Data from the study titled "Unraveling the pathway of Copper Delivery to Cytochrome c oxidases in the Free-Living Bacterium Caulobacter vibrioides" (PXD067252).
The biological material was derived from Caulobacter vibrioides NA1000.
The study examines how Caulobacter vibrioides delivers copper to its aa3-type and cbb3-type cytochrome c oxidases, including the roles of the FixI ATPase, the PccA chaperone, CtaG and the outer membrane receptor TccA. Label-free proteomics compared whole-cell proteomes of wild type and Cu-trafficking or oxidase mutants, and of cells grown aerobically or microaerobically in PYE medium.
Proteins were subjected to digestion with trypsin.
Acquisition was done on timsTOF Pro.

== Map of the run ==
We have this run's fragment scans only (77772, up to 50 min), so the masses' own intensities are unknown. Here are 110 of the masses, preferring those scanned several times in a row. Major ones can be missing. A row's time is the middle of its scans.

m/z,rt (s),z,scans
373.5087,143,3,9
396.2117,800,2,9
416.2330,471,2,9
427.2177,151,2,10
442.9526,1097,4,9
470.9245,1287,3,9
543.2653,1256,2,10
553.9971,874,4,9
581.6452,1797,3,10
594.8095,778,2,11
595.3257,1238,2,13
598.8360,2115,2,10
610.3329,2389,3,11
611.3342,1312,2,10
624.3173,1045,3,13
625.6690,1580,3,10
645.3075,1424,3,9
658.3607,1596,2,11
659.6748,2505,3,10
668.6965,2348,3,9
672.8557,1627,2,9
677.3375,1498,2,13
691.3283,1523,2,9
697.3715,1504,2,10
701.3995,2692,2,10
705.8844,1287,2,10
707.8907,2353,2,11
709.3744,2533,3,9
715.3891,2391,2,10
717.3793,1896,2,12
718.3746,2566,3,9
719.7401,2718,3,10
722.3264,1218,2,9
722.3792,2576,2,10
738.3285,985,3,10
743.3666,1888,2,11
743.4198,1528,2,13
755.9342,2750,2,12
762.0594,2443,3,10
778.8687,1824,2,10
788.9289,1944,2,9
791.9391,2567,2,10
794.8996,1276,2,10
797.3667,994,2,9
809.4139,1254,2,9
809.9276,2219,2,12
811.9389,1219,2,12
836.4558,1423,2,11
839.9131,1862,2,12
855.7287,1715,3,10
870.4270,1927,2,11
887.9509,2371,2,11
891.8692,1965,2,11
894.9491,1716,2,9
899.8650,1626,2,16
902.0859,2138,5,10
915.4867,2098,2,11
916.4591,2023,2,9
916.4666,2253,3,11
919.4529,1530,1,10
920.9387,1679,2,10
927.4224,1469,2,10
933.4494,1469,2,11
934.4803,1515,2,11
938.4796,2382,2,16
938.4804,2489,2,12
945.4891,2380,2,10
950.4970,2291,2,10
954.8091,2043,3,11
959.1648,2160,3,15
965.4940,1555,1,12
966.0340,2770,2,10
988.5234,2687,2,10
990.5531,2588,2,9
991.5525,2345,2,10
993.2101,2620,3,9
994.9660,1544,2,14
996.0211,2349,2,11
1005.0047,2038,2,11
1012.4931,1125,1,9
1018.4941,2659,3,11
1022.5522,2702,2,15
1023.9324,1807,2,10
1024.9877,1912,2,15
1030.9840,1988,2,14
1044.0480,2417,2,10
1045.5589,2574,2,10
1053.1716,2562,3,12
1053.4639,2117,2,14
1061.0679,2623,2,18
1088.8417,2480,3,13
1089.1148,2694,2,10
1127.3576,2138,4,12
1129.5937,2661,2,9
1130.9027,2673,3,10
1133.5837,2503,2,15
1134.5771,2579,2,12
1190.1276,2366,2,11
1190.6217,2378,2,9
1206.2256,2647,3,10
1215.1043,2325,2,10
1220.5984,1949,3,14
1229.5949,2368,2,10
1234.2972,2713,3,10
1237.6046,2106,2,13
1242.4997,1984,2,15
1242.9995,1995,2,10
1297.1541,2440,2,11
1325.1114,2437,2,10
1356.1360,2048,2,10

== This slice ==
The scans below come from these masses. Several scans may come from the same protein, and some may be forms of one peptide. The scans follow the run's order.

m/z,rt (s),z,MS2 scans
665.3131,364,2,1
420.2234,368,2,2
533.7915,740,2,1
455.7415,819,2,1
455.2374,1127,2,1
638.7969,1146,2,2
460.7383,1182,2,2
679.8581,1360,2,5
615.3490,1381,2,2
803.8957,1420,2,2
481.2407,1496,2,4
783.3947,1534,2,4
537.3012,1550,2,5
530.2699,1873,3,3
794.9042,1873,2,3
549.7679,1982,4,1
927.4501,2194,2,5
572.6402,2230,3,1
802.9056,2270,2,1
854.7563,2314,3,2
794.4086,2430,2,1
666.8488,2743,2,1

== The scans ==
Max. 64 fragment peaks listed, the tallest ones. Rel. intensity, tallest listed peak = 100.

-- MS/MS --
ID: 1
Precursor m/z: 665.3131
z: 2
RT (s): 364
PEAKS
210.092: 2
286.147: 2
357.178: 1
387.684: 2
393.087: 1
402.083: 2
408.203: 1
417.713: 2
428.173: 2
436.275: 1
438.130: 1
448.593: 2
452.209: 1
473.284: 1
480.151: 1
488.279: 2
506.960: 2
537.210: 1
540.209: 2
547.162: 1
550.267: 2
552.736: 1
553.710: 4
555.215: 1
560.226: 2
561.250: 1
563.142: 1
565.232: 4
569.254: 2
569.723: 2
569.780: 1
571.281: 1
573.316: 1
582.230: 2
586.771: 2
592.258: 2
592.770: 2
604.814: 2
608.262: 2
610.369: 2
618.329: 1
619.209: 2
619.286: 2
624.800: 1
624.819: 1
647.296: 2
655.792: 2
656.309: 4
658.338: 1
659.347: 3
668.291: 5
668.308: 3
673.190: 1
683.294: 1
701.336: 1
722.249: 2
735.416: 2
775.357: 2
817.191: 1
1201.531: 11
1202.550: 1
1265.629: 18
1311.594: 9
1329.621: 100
Leading candidate: KPGESGHSVM[+15.9949]ER - 90%
Peak annotations:
* 550.267 = y(4)
* 387.684 = y(6)^2
* 552.736 = y(10)^2
* 1201.531 = y(11)
* 286.147 = y(2)-H2O
* 619.286 = y(5)-H2O
* 592.258 = y(11)-H2O^2
* 569.254 = b(11)-H2O^2
* 656.309 = p-H2O^2
* 1329.621 = p

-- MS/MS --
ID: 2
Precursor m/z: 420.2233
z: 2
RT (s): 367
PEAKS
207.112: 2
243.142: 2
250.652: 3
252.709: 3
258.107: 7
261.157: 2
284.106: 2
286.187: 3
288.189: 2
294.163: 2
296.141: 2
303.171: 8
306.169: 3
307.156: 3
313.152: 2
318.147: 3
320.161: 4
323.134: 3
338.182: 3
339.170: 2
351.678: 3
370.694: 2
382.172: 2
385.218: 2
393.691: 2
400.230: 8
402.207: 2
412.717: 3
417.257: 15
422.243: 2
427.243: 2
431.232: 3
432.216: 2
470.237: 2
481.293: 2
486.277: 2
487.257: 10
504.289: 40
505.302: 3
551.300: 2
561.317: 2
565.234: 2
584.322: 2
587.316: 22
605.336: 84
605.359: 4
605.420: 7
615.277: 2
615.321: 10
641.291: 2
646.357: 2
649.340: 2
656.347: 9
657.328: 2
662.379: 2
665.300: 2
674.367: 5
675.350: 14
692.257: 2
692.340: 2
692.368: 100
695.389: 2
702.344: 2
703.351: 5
Leading candidate: FSTSNKR - 99%
Peak annotations:
* 417.257 = y(3)
* 504.289 = y(4)
* 605.336 = y(5)
* 303.171 = y(5)^2
* 692.368 = y(6)
* 286.187 = y(2)-NH3
* 400.230 = y(3)-NH3
* 486.277 = y(4)-H2O
* 294.163 = y(5)-H2O^2
* 318.147 = b(3)-H2O
* 207.112 = a(2)

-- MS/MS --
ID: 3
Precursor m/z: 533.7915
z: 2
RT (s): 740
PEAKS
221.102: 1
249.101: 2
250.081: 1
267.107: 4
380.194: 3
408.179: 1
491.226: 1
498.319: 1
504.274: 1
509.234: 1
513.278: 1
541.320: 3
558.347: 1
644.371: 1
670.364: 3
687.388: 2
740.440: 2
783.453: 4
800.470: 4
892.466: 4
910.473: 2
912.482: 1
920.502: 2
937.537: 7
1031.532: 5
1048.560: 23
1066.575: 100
Leading candidate: EHLEQVRR - 99%
Peak annotations:
* 558.347 = y(4)
* 687.388 = y(5)
* 800.470 = y(6)
* 937.537 = y(7)
* 267.107 = b(2)
* 380.194 = b(3)
* 509.234 = b(4)
* 892.466 = b(7)
* 541.320 = y(4)-NH3
* 670.364 = y(5)-NH3
* 783.453 = y(6)-NH3
* 920.502 = y(7)-NH3
* 249.101 = b(2)-H2O
* 491.226 = b(4)-H2O
* 1066.575 = p
* 513.278 = EQVR internal

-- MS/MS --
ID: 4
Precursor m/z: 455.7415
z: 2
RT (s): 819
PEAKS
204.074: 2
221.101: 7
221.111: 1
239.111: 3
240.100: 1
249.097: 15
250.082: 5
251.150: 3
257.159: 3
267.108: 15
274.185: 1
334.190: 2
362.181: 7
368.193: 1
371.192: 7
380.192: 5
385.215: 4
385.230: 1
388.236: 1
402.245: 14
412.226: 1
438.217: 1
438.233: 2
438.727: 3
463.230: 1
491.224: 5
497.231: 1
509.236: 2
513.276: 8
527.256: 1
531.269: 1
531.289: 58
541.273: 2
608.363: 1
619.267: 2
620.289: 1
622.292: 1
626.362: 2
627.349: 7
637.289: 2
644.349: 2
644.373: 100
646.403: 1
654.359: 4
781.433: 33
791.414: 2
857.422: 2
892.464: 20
Compared with scan 3, this peptide measures about 156.10 Da lighter. Shared peaks include that scan's b(2), b(3) and b(4). Moved by the same mass: scan 3's y(4) to 402.245 (y(3) here), y(5) to 531.289 (y(4) here), y(6) to 644.373 (y(5) here), y(7) to 781.433 (y(6) here).
Leading candidate: EHLEQVR - 99%
Peak annotations:
* 274.185 = y(2)
* 402.245 = y(3)
* 531.289 = y(4)
* 644.373 = y(5)
* 781.433 = y(6)
* 267.108 = b(2)
* 380.192 = b(3)
* 509.236 = b(4)
* 637.289 = b(5)
* 257.159 = y(2)-NH3
* 385.215 = y(3)-NH3
* 513.276 = y(4)-H2O
* 626.362 = y(5)-H2O
* 627.349 = y(5)-NH3
* 249.097 = b(2)-H2O
* 362.181 = b(3)-H2O
* 491.224 = b(4)-H2O
* 239.111 = a(2)
* 251.150 = HL internal
* 371.192 = LEQ internal

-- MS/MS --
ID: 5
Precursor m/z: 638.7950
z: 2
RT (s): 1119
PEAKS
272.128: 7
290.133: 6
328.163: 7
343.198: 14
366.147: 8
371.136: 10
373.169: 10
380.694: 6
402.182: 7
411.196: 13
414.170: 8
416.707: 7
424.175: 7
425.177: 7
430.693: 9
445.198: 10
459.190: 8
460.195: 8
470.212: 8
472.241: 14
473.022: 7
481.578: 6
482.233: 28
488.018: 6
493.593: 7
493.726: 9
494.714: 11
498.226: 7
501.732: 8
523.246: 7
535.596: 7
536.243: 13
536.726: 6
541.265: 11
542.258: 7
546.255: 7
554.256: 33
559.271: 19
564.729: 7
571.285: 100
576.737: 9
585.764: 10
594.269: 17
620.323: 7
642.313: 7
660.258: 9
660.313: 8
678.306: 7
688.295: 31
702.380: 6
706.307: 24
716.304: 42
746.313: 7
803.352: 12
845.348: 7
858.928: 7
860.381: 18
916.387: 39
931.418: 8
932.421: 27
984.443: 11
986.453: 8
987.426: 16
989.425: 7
Leading candidate: VTAAESM[+15.9949]PGAANAA - 99%
Peak annotations:
* 571.285 = y(7)
* 343.198 = b(4)
* 472.241 = b(5)
* 559.271 = b(6)
* 706.307 = b(7)
* 803.352 = b(8)
* 860.381 = b(9)
* 931.418 = b(10)
* 328.163 = y(4)-H2O
* 554.256 = y(7)-NH3
* 916.387 = y(10)-H2O
* 987.426 = y(11)-H2O
* 541.265 = b(6)-H2O
* 642.313 = b(7)-CH4SO
* 688.295 = b(7)-H2O
* 984.443 = b(11)-H2O
* 373.169 = TAAE internal
* 411.196 = PGAAN internal
* 482.233 = PGAANA internal

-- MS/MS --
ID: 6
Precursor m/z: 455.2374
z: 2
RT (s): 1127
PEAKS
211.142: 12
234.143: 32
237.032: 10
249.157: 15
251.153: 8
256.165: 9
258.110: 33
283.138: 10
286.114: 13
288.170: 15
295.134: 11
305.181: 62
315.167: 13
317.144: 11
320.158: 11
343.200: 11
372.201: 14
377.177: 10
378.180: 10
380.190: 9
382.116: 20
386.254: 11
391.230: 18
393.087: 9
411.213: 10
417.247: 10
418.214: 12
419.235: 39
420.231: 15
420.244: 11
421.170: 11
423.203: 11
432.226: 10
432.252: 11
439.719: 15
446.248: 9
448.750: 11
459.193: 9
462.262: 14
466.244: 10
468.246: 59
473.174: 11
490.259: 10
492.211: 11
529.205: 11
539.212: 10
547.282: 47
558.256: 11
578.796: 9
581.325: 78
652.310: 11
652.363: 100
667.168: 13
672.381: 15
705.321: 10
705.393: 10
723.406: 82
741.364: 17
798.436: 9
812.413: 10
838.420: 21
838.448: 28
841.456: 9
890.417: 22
Leading candidate: ADAALYASK - 99%
Peak annotations:
* 234.143 = y(2)
* 305.181 = y(3)
* 468.246 = y(4)
* 581.325 = y(5)
* 652.363 = y(6)
* 723.406 = y(7)
* 838.420 = y(8)
* 258.110 = b(3)
* 705.393 = y(7)-H2O
* 411.213 = y(8)-NH3^2
* 256.165 = AAL internal

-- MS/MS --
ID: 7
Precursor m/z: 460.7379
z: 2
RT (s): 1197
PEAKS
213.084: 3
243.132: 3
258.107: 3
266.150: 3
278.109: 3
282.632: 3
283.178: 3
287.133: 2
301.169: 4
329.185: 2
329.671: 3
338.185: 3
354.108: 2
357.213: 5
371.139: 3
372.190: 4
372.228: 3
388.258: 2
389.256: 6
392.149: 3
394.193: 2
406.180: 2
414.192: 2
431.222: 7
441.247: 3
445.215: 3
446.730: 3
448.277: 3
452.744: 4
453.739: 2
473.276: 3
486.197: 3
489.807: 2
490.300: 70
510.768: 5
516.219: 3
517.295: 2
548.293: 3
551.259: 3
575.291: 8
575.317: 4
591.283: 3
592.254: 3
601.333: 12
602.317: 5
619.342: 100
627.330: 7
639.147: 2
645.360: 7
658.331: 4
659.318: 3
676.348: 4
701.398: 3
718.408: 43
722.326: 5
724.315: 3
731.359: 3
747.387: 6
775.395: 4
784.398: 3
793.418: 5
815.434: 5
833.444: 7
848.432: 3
Leading candidate: SDVETTLR - 99%
Peak annotations:
* 389.256 = y(3)
* 490.300 = y(4)
* 619.342 = y(5)
* 718.408 = y(6)
* 833.444 = y(7)
* 372.228 = y(3)-NH3
* 473.276 = y(4)-NH3
* 601.333 = y(5)-H2O
* 602.317 = y(5)-NH3
* 301.169 = y(5)-H2O^2
* 815.434 = y(7)-H2O
Probable co-eluting peptide: ATAQLMER (2+, m/z 460.24): b(4) 372.190, y(5) 676.348, y(6) 747.387, y(7) 848.432

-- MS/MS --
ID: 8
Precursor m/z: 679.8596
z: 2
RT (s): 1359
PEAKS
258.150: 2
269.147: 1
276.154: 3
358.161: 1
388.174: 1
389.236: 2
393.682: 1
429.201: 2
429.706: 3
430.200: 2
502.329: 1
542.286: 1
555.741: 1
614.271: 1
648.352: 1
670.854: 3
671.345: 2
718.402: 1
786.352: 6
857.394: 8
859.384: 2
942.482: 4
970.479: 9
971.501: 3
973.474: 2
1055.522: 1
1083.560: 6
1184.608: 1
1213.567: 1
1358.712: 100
Leading candidate: DLEAQGATLVDVK - 45%
Peak annotations:
* 358.161 = b(3)
* 429.201 = b(4)
* 614.271 = b(6)
* 786.352 = b(8)
* 670.854 = p-H2O^2
* 671.345 = p-NH3^2
* 1358.712 = p

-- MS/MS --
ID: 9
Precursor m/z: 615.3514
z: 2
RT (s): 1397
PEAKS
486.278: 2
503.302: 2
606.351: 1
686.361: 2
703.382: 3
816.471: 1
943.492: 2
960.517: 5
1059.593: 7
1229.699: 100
Leading candidate: AVVGSIAEATRR - 90%
Peak annotations:
* 503.302 = y(4)
* 703.382 = y(6)
* 816.471 = y(7)
* 960.517 = y(9)
* 1059.593 = y(10)
* 486.278 = y(4)-NH3
* 686.361 = y(6)-NH3
* 943.492 = y(9)-NH3
* 606.351 = p-H2O^2
* 1229.699 = p

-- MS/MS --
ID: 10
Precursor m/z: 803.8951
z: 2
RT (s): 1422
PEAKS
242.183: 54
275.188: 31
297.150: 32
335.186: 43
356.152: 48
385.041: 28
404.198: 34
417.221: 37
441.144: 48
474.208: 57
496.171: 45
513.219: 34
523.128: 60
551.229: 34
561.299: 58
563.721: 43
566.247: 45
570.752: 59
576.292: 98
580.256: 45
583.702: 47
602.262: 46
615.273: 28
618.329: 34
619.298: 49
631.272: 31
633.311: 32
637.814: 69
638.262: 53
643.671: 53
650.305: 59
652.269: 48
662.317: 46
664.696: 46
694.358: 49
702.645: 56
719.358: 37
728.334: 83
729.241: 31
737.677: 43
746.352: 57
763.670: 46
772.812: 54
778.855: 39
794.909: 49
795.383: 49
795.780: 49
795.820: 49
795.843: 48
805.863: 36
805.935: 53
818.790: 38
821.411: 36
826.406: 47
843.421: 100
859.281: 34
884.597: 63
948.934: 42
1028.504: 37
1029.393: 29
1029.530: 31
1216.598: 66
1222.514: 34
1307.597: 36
Leading candidate: GYIGSTANPQNTEVR - 90%
Peak annotations:
* 618.329 = y(5)
* 843.421 = y(7)
* 1028.504 = y(9)
* 1216.598 = y(11)
* 650.305 = b(7)
* 826.406 = y(7)-NH3
* 746.352 = b(8)-H2O
* 795.383 = p-NH3^2

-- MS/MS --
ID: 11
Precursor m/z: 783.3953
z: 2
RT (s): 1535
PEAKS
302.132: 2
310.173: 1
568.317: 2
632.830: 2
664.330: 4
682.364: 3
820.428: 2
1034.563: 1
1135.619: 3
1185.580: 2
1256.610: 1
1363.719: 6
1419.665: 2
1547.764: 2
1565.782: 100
Against scan 7, the neutral mass is about 645.31 Da heavier. Shifted by that mass: scan 7's y(3) to 1034.563 (y(9) here), y(4) to 1135.619 (y(10) here), y(6) to 1363.719 (y(12) here).
Leading candidate: SDVETTLRGPEAYK - 99%
Peak annotations:
* 310.173 = y(2)
* 664.330 = y(6)
* 820.428 = y(7)
* 1034.563 = y(9)
* 1135.619 = y(10)
* 568.317 = y(10)^2
* 632.830 = y(11)^2
* 1363.719 = y(12)
* 682.364 = y(12)^2
* 302.132 = b(3)
* 1185.580 = b(11)
* 1256.610 = b(12)
* 1419.665 = b(13)
* 1565.782 = p

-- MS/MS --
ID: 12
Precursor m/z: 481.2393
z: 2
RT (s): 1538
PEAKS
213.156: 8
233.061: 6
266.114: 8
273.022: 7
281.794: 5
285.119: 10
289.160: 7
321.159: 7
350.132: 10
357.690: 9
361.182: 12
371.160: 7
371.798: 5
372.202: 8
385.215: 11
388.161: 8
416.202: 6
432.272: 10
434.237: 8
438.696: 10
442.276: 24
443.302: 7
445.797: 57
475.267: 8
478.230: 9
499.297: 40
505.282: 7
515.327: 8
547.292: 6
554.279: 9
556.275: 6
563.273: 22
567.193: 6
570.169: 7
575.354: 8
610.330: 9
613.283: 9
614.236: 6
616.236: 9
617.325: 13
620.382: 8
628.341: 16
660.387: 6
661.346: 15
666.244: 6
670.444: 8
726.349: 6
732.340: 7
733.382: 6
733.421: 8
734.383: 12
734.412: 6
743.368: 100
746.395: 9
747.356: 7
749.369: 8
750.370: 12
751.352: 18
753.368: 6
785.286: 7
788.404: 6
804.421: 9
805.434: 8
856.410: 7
Leading candidate: AFDEGPIGR - 99%
Peak annotations:
* 442.276 = y(4)
* 499.297 = y(5)
* 628.341 = y(6)
* 743.368 = y(7)
* 610.330 = y(6)-H2O
* 726.349 = y(7)-NH3

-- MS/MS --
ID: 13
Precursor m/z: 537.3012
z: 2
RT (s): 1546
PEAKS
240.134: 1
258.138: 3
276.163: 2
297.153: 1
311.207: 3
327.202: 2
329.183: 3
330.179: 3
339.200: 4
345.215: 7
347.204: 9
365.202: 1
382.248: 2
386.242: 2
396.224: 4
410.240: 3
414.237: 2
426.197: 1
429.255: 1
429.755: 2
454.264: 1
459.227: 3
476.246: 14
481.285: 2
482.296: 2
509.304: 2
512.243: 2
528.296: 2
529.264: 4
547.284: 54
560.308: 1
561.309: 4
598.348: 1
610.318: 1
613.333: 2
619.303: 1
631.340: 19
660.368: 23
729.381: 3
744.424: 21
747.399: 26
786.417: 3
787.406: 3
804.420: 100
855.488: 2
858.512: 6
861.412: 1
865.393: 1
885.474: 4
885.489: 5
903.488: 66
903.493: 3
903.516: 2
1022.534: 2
Compared with scan 9, this peptide measures about 156.10 Da lighter. Shifted by that mass: scan 9's y(4) to 347.204 (y(3) here), y(6) to 547.284 (y(5) here), y(7) to 660.368 (y(6) here), y(9) to 804.420 (y(8) here), y(10) to 903.488 (y(9) here).
Leading candidate: AVVGSIAEATR - 99%
Peak annotations:
* 276.163 = y(2)
* 347.204 = y(3)
* 476.246 = y(4)
* 547.284 = y(5)
* 660.368 = y(6)
* 747.399 = y(7)
* 804.420 = y(8)
* 903.488 = y(9)
* 327.202 = b(4)
* 414.237 = b(5)
* 330.179 = y(3)-NH3
* 365.202 = y(7)-H2O^2
* 786.417 = y(8)-H2O
* 885.474 = y(9)-H2O
* 396.224 = b(5)-H2O
* 509.304 = b(6)-H2O
* 386.242 = a(5)
* 528.296 = p-H2O^2
* 329.183 = GSIA internal
Probable co-eluting peptide: DVILASQPTK (2+, m/z 536.31): y(3) 345.215, y(5) 560.308, y(6) 631.340, y(7) 744.424

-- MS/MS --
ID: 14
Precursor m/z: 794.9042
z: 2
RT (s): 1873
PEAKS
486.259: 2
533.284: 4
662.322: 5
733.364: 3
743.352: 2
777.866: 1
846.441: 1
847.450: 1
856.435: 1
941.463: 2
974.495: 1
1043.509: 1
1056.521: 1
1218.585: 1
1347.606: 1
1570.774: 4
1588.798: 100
Leading candidate: KIEDEQIAEWTAR - 99%
Peak annotations:
* 533.284 = y(4)
* 662.322 = y(5)
* 733.364 = y(6)
* 846.441 = y(7)
* 974.495 = y(8)
* 1218.585 = y(10)
* 1347.606 = y(11)
* 486.259 = b(4)
* 743.352 = b(6)
* 856.435 = b(7)
* 1056.521 = b(9)
* 847.450 = y(7) M+1

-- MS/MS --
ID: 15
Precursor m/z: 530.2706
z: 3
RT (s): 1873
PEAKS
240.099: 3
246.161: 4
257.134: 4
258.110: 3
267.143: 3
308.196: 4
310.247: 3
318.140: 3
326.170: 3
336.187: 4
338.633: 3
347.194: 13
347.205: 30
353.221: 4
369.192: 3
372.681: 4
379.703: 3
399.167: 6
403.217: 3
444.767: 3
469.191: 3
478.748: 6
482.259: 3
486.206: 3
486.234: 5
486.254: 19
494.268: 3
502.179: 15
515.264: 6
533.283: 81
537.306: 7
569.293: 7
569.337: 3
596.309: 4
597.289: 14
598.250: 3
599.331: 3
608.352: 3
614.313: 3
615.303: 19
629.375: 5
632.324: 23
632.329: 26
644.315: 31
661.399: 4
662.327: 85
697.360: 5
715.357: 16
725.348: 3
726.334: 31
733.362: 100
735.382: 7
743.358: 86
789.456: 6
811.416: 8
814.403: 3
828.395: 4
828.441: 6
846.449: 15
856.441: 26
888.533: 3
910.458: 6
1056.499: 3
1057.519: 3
Same neutral mass as scan 14, at another charge and at about the same time. Recurring here: that scan's b(4), b(6), b(7), y(4), y(5), y(6) and y(7).
Leading candidate: KIEDEQIAEWTAR - 99%
Peak annotations:
* 347.205 = y(3)
* 533.283 = y(4)
* 267.143 = y(4)^2
* 662.327 = y(5)
* 733.362 = y(6)
* 846.449 = y(7)
* 486.254 = b(4)
* 615.303 = b(5)
* 743.358 = b(6)
* 856.441 = b(7)
* 644.315 = y(5)-H2O
* 715.357 = y(6)-H2O
* 828.441 = y(7)-H2O
* 478.748 = y(8)-H2O^2
* 353.221 = b(3)-H2O
* 597.289 = b(5)-H2O
* 725.348 = b(6)-H2O
* 726.334 = b(6)-NH3
* 910.458 = b(8)-NH3
* 240.099 = EQ-H2O internal
* 258.110 = EQ internal
* 502.179 = EDEQ internal

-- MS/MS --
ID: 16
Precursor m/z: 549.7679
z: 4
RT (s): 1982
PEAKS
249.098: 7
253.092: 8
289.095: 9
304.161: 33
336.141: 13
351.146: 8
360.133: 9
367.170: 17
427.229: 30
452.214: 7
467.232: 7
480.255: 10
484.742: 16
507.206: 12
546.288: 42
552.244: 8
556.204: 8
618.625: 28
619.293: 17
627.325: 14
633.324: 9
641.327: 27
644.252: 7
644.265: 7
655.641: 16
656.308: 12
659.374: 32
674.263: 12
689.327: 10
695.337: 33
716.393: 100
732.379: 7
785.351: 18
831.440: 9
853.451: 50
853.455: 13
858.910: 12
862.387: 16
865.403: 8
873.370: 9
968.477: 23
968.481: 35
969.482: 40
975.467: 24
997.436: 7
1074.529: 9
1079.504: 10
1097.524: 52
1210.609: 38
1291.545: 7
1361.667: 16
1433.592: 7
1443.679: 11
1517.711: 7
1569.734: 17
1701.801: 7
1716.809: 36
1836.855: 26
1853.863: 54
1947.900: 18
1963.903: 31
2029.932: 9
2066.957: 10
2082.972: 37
Leading candidate: LTQHFC[+57.0215]QALEDHGLIEER - 99%
Peak annotations:
* 304.161 = y(2)
* 546.288 = y(4)
* 659.374 = y(5)
* 716.393 = y(6)
* 853.451 = y(7)
* 427.229 = y(7)^2
* 968.481 = y(8)
* 484.742 = y(8)^2
* 1097.524 = y(9)
* 1210.609 = y(10)
* 641.327 = y(11)^2
* 1569.734 = y(13)
* 1716.809 = y(14)
* 858.910 = y(14)^2
* 1853.863 = y(15)
* 618.625 = y(15)^3
* 2082.972 = y(17)
* 480.255 = b(4)
* 627.325 = b(5)
* 1079.504 = y(9)-H2O
* 1836.855 = y(15)-NH3
* 1963.903 = y(16)-H2O
* 253.092 = DH internal
* 289.095 = C[+57.0215]Q internal
* 360.133 = C[+57.0215]QA internal
* 367.170 = TQH internal
* 507.206 = FC[+57.0215]QA internal
* 969.482 = y(8) M+1

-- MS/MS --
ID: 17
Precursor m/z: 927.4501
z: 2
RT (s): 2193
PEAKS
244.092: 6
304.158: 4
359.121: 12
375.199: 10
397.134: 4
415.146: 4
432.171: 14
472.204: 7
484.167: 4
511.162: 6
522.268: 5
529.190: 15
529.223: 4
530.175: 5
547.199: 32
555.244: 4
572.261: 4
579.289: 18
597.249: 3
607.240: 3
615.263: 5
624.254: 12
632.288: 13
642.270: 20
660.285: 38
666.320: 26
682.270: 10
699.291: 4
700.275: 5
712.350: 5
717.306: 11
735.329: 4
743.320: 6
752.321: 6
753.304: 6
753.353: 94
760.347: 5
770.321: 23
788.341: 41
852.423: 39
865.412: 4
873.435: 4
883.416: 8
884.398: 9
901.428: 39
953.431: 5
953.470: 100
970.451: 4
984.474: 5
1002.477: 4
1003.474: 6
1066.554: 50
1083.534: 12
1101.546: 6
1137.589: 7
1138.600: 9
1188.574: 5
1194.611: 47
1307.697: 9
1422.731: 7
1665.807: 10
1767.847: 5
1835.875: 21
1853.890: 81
Leading candidate: STNEDLGAITVSSGFAER - 99%
Peak annotations:
* 375.199 = y(3)
* 522.268 = y(4)
* 579.289 = y(5)
* 666.320 = y(6)
* 753.353 = y(7)
* 852.423 = y(8)
* 953.470 = y(9)
* 1066.554 = y(10)
* 1137.589 = y(11)
* 1194.611 = y(12)
* 1307.697 = y(13)
* 1422.731 = y(14)
* 1665.807 = y(16)
* 432.171 = b(4)
* 547.199 = b(5)
* 660.285 = b(6)
* 717.306 = b(7)
* 788.341 = b(8)
* 901.428 = b(9)
* 1002.477 = b(10)
* 1101.546 = b(11)
* 1188.574 = b(12)
* 415.146 = b(4)-NH3
* 529.190 = b(5)-H2O
* 530.175 = b(5)-NH3
* 642.270 = b(6)-H2O
* 699.291 = b(7)-H2O
* 700.275 = b(7)-NH3
* 883.416 = b(9)-H2O
* 884.398 = b(9)-NH3
* 1083.534 = b(11)-H2O
* 632.288 = a(6)
* 760.347 = a(8)
* 873.435 = a(9)
* 1853.890 = p
* 244.092 = NE internal
* 359.121 = NED internal
* 472.204 = NEDL internal
* 1138.600 = y(11) M+1

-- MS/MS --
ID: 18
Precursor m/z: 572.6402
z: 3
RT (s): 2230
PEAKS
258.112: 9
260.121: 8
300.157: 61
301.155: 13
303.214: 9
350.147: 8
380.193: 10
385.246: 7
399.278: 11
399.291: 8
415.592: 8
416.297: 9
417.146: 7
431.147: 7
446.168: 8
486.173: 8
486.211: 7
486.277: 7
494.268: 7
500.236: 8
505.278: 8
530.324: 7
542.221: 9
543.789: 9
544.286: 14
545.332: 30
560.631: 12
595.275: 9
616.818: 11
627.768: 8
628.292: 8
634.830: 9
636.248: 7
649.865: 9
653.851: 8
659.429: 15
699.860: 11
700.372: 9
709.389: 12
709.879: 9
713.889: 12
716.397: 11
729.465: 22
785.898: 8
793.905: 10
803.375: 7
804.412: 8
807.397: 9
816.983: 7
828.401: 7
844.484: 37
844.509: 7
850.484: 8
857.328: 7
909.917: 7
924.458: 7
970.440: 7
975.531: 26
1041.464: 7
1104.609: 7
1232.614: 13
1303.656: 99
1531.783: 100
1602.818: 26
Leading candidate: LADLAEQMDAIEIRK - 99%
Peak annotations:
* 303.214 = y(2)
* 416.297 = y(3)
* 545.332 = y(4)
* 729.465 = y(6)
* 844.484 = y(7)
* 975.531 = y(8)
* 1232.614 = y(10)
* 616.818 = y(10)^2
* 1303.656 = y(11)
* 1531.783 = y(13)
* 1602.818 = y(14)
* 300.157 = b(3)
* 399.278 = y(3)-NH3
* 543.789 = y(9)-NH3^2
* 699.860 = y(12)-H2O^2
* 700.372 = y(12)-NH3^2
* 1041.464 = b(10)-NH3
* 446.168 = QMDA internal

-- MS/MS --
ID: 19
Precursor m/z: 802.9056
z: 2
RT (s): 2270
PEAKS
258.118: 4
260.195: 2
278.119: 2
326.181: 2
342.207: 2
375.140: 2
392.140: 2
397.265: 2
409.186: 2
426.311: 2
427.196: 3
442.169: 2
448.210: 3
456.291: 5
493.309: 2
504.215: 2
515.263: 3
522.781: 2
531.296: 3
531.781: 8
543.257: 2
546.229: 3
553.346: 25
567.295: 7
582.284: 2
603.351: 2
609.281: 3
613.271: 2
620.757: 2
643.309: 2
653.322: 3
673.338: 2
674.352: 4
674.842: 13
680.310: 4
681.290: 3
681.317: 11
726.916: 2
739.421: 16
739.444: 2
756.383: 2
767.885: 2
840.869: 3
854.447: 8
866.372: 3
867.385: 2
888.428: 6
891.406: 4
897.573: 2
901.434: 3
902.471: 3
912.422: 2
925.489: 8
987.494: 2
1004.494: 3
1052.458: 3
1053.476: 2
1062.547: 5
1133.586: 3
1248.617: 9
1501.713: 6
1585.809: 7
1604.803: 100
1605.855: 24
Leading candidate: AWVDAHADWPPLAR - 99%
Peak annotations:
* 456.291 = y(4)
* 553.346 = y(5)
* 739.421 = y(6)
* 854.447 = y(7)
* 925.489 = y(8)
* 1062.547 = y(9)
* 531.781 = y(9)^2
* 1133.586 = y(10)
* 567.295 = y(10)^2
* 1248.617 = y(11)
* 674.352 = y(12)^2
* 543.257 = b(5)
* 680.310 = b(6)
* 866.372 = b(8)
* 1052.458 = b(9)
* 522.781 = y(9)-H2O^2
* 515.263 = a(5)
* 1604.803 = p

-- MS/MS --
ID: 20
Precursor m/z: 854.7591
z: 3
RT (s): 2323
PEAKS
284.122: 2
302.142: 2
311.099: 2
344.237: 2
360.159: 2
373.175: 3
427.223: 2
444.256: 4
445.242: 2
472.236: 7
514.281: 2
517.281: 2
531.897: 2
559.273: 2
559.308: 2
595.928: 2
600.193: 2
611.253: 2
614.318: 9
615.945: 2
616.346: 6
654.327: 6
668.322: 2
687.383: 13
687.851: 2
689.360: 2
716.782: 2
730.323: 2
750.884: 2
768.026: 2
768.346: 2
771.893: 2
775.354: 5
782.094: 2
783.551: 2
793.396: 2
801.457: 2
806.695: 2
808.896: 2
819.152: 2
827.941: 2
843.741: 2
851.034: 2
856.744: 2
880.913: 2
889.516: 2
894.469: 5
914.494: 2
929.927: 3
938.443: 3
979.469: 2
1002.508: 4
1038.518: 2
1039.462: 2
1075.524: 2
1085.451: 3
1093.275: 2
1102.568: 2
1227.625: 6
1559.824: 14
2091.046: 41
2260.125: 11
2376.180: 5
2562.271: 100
Leading candidate: VSDGISSEDIGKFPSENIAEAIQR - 99%
Peak annotations:
* 616.346 = y(5)
* 687.383 = y(6)
* 914.494 = y(8)
* 1227.625 = y(11)
* 614.318 = y(11)^2
* 687.851 = y(12)^2
* 1559.824 = y(14)
* 894.469 = y(16)^2
* 1002.508 = y(18)^2
* 2091.046 = y(19)
* 1102.568 = y(20)^2
* 2376.180 = y(22)
* 472.236 = b(5)
* 559.273 = b(6)
* 775.354 = b(8)
* 668.322 = b(13)^2
* 938.443 = b(18)^2
* 2260.125 = b(22)
* 771.893 = y(14)-NH3^2
* 827.941 = y(15)-H2O^2
* 284.122 = b(3)-H2O
* 929.927 = b(18)-NH3^2
* 2562.271 = p
* 373.175 = SDGI internal

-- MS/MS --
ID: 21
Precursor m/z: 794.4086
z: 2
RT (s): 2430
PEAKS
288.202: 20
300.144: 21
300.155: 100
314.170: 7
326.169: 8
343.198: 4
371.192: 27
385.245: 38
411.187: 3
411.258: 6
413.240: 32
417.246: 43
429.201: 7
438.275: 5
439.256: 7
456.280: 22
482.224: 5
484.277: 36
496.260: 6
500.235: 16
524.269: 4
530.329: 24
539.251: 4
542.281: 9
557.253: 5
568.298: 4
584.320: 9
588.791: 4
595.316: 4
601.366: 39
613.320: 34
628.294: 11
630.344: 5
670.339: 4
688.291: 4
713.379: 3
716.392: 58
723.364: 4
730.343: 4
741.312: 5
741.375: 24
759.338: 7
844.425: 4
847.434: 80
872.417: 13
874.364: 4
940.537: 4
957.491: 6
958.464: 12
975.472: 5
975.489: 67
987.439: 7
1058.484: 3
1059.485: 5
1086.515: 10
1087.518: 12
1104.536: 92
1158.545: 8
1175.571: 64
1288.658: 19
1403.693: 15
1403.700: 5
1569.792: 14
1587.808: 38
Against scan 18, the neutral mass is about 128.10 Da lighter. The peaks in common include that scan's b(3). Moved by the same mass: that scan's y(3) to 288.202 (y(2) here), y(4) to 417.246 (y(3) here), y(6) to 601.366 (y(5) here), y(7) to 716.392 (y(6) here), y(8) to 847.434 (y(7) here).
Leading candidate: LADLAEQMDAIEIR - 99%
Peak annotations:
* 288.202 = y(2)
* 417.246 = y(3)
* 530.329 = y(4)
* 601.366 = y(5)
* 716.392 = y(6)
* 847.434 = y(7)
* 975.489 = y(8)
* 1104.536 = y(9)
* 1175.571 = y(10)
* 1288.658 = y(11)
* 1403.693 = y(12)
* 300.155 = b(3)
* 413.240 = b(4)
* 484.277 = b(5)
* 613.320 = b(6)
* 741.375 = b(7)
* 872.417 = b(8)
* 987.439 = b(9)
* 1058.484 = b(10)
* 957.491 = y(8)-H2O
* 958.464 = y(8)-NH3
* 1086.515 = y(9)-H2O
* 1087.518 = y(9)-NH3
* 1158.545 = y(10)-NH3
* 723.364 = b(7)-H2O
* 385.245 = a(4)
* 456.280 = a(5)
* 713.379 = a(7)
* 844.425 = a(8)
* 1587.808 = p
* 314.170 = LAE internal
* 371.192 = ADLA internal
* 429.201 = DLAE internal

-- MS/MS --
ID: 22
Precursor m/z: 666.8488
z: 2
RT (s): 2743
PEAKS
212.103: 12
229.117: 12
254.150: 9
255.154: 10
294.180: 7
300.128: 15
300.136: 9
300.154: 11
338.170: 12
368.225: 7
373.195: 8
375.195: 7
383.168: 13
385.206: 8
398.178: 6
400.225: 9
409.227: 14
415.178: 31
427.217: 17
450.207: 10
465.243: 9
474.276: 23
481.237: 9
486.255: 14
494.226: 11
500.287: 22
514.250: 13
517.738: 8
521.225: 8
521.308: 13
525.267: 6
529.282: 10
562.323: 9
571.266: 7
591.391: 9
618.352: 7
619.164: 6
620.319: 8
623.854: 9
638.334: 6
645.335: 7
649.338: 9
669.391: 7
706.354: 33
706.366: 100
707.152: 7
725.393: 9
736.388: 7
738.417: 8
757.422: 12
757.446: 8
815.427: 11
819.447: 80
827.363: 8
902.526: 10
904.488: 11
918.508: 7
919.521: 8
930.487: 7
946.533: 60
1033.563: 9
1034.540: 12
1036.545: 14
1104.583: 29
Leading candidate: DLADVLGNFVNR - 99%
Peak annotations:
* 649.338 = y(5)
* 706.366 = y(6)
* 819.447 = y(7)
* 918.508 = y(8)
* 1033.563 = y(9)
* 1104.583 = y(10)
* 229.117 = b(2)
* 300.154 = b(3)
* 415.178 = b(4)
* 514.250 = b(5)
* 486.255 = a(5)
* 385.206 = DVLG internal

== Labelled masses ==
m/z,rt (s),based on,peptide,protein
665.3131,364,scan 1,KPGESGHSVM[+15.9949]ER,dgcB
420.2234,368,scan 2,FSTSNKR,metG
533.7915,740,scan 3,EHLEQVRR,dgcB
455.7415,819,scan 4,EHLEQVR,dgcB
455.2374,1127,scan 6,ADAALYASK,dgcB
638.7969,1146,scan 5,VTAAESM[+15.9949]PGAANAA,dgcB
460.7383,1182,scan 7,SDVETTLR,dgcB
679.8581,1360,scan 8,DLEAQGATLVDVK (only a guess),"a variant or close relative of Enantioselective peptide amidase (A0A0H3C9E2), if the peptide is right"
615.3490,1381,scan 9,AVVGSIAEATRR,dgcB
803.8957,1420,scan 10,GYIGSTANPQNTEVR,TonB-dependent receptor (A0A0H3C423)
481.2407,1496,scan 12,AFDEGPIGR,Enantioselective peptide amidase (A0A0H3C9E2)
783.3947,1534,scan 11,SDVETTLRGPEAYK,dgcB
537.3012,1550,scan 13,AVVGSIAEATR,dgcB
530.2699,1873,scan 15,KIEDEQIAEWTAR,metG
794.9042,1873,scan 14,KIEDEQIAEWTAR,metG
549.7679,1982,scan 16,LTQHFC[+57.0215]QALEDHGLIEER,metG
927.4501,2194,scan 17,STNEDLGAITVSSGFAER,dgcB
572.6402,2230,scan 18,LADLAEQMDAIEIRK,metG
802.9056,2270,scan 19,AWVDAHADWPPLAR,metG
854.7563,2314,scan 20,VSDGISSEDIGKFPSENIAEAIQR,TonB-dependent receptor (A0A0H3C423)
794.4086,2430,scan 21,LADLAEQMDAIEIR,metG
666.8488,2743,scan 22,DLADVLGNFVNR,metG

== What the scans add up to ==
- Scans 1, 3, 4, 5, 6, 7, 9, 11, 13 and 17: 10 peptides of diguanylate cyclase (dgcB, A0A0H3CAN8). These scans cover residues 2-15, 136-147, 171-178, 295-333 and 340-353 of its 353 residues.
- Scans 2, 14, 15, 16, 18, 19, 21 and 22: 7 peptides of Methionine--tRNA ligase (metG, B8H5U4). These scans cover residues 103-120, 202-215, 343-349, 393-404, 438-452 and 552-564 of its 569 residues.
- Scans 10 and 20: 2 peptides of TonB-dependent receptor (CCNA_00573, A0A0H3C423). These scans cover residues 102-125 and 606-620 of its 923 residues.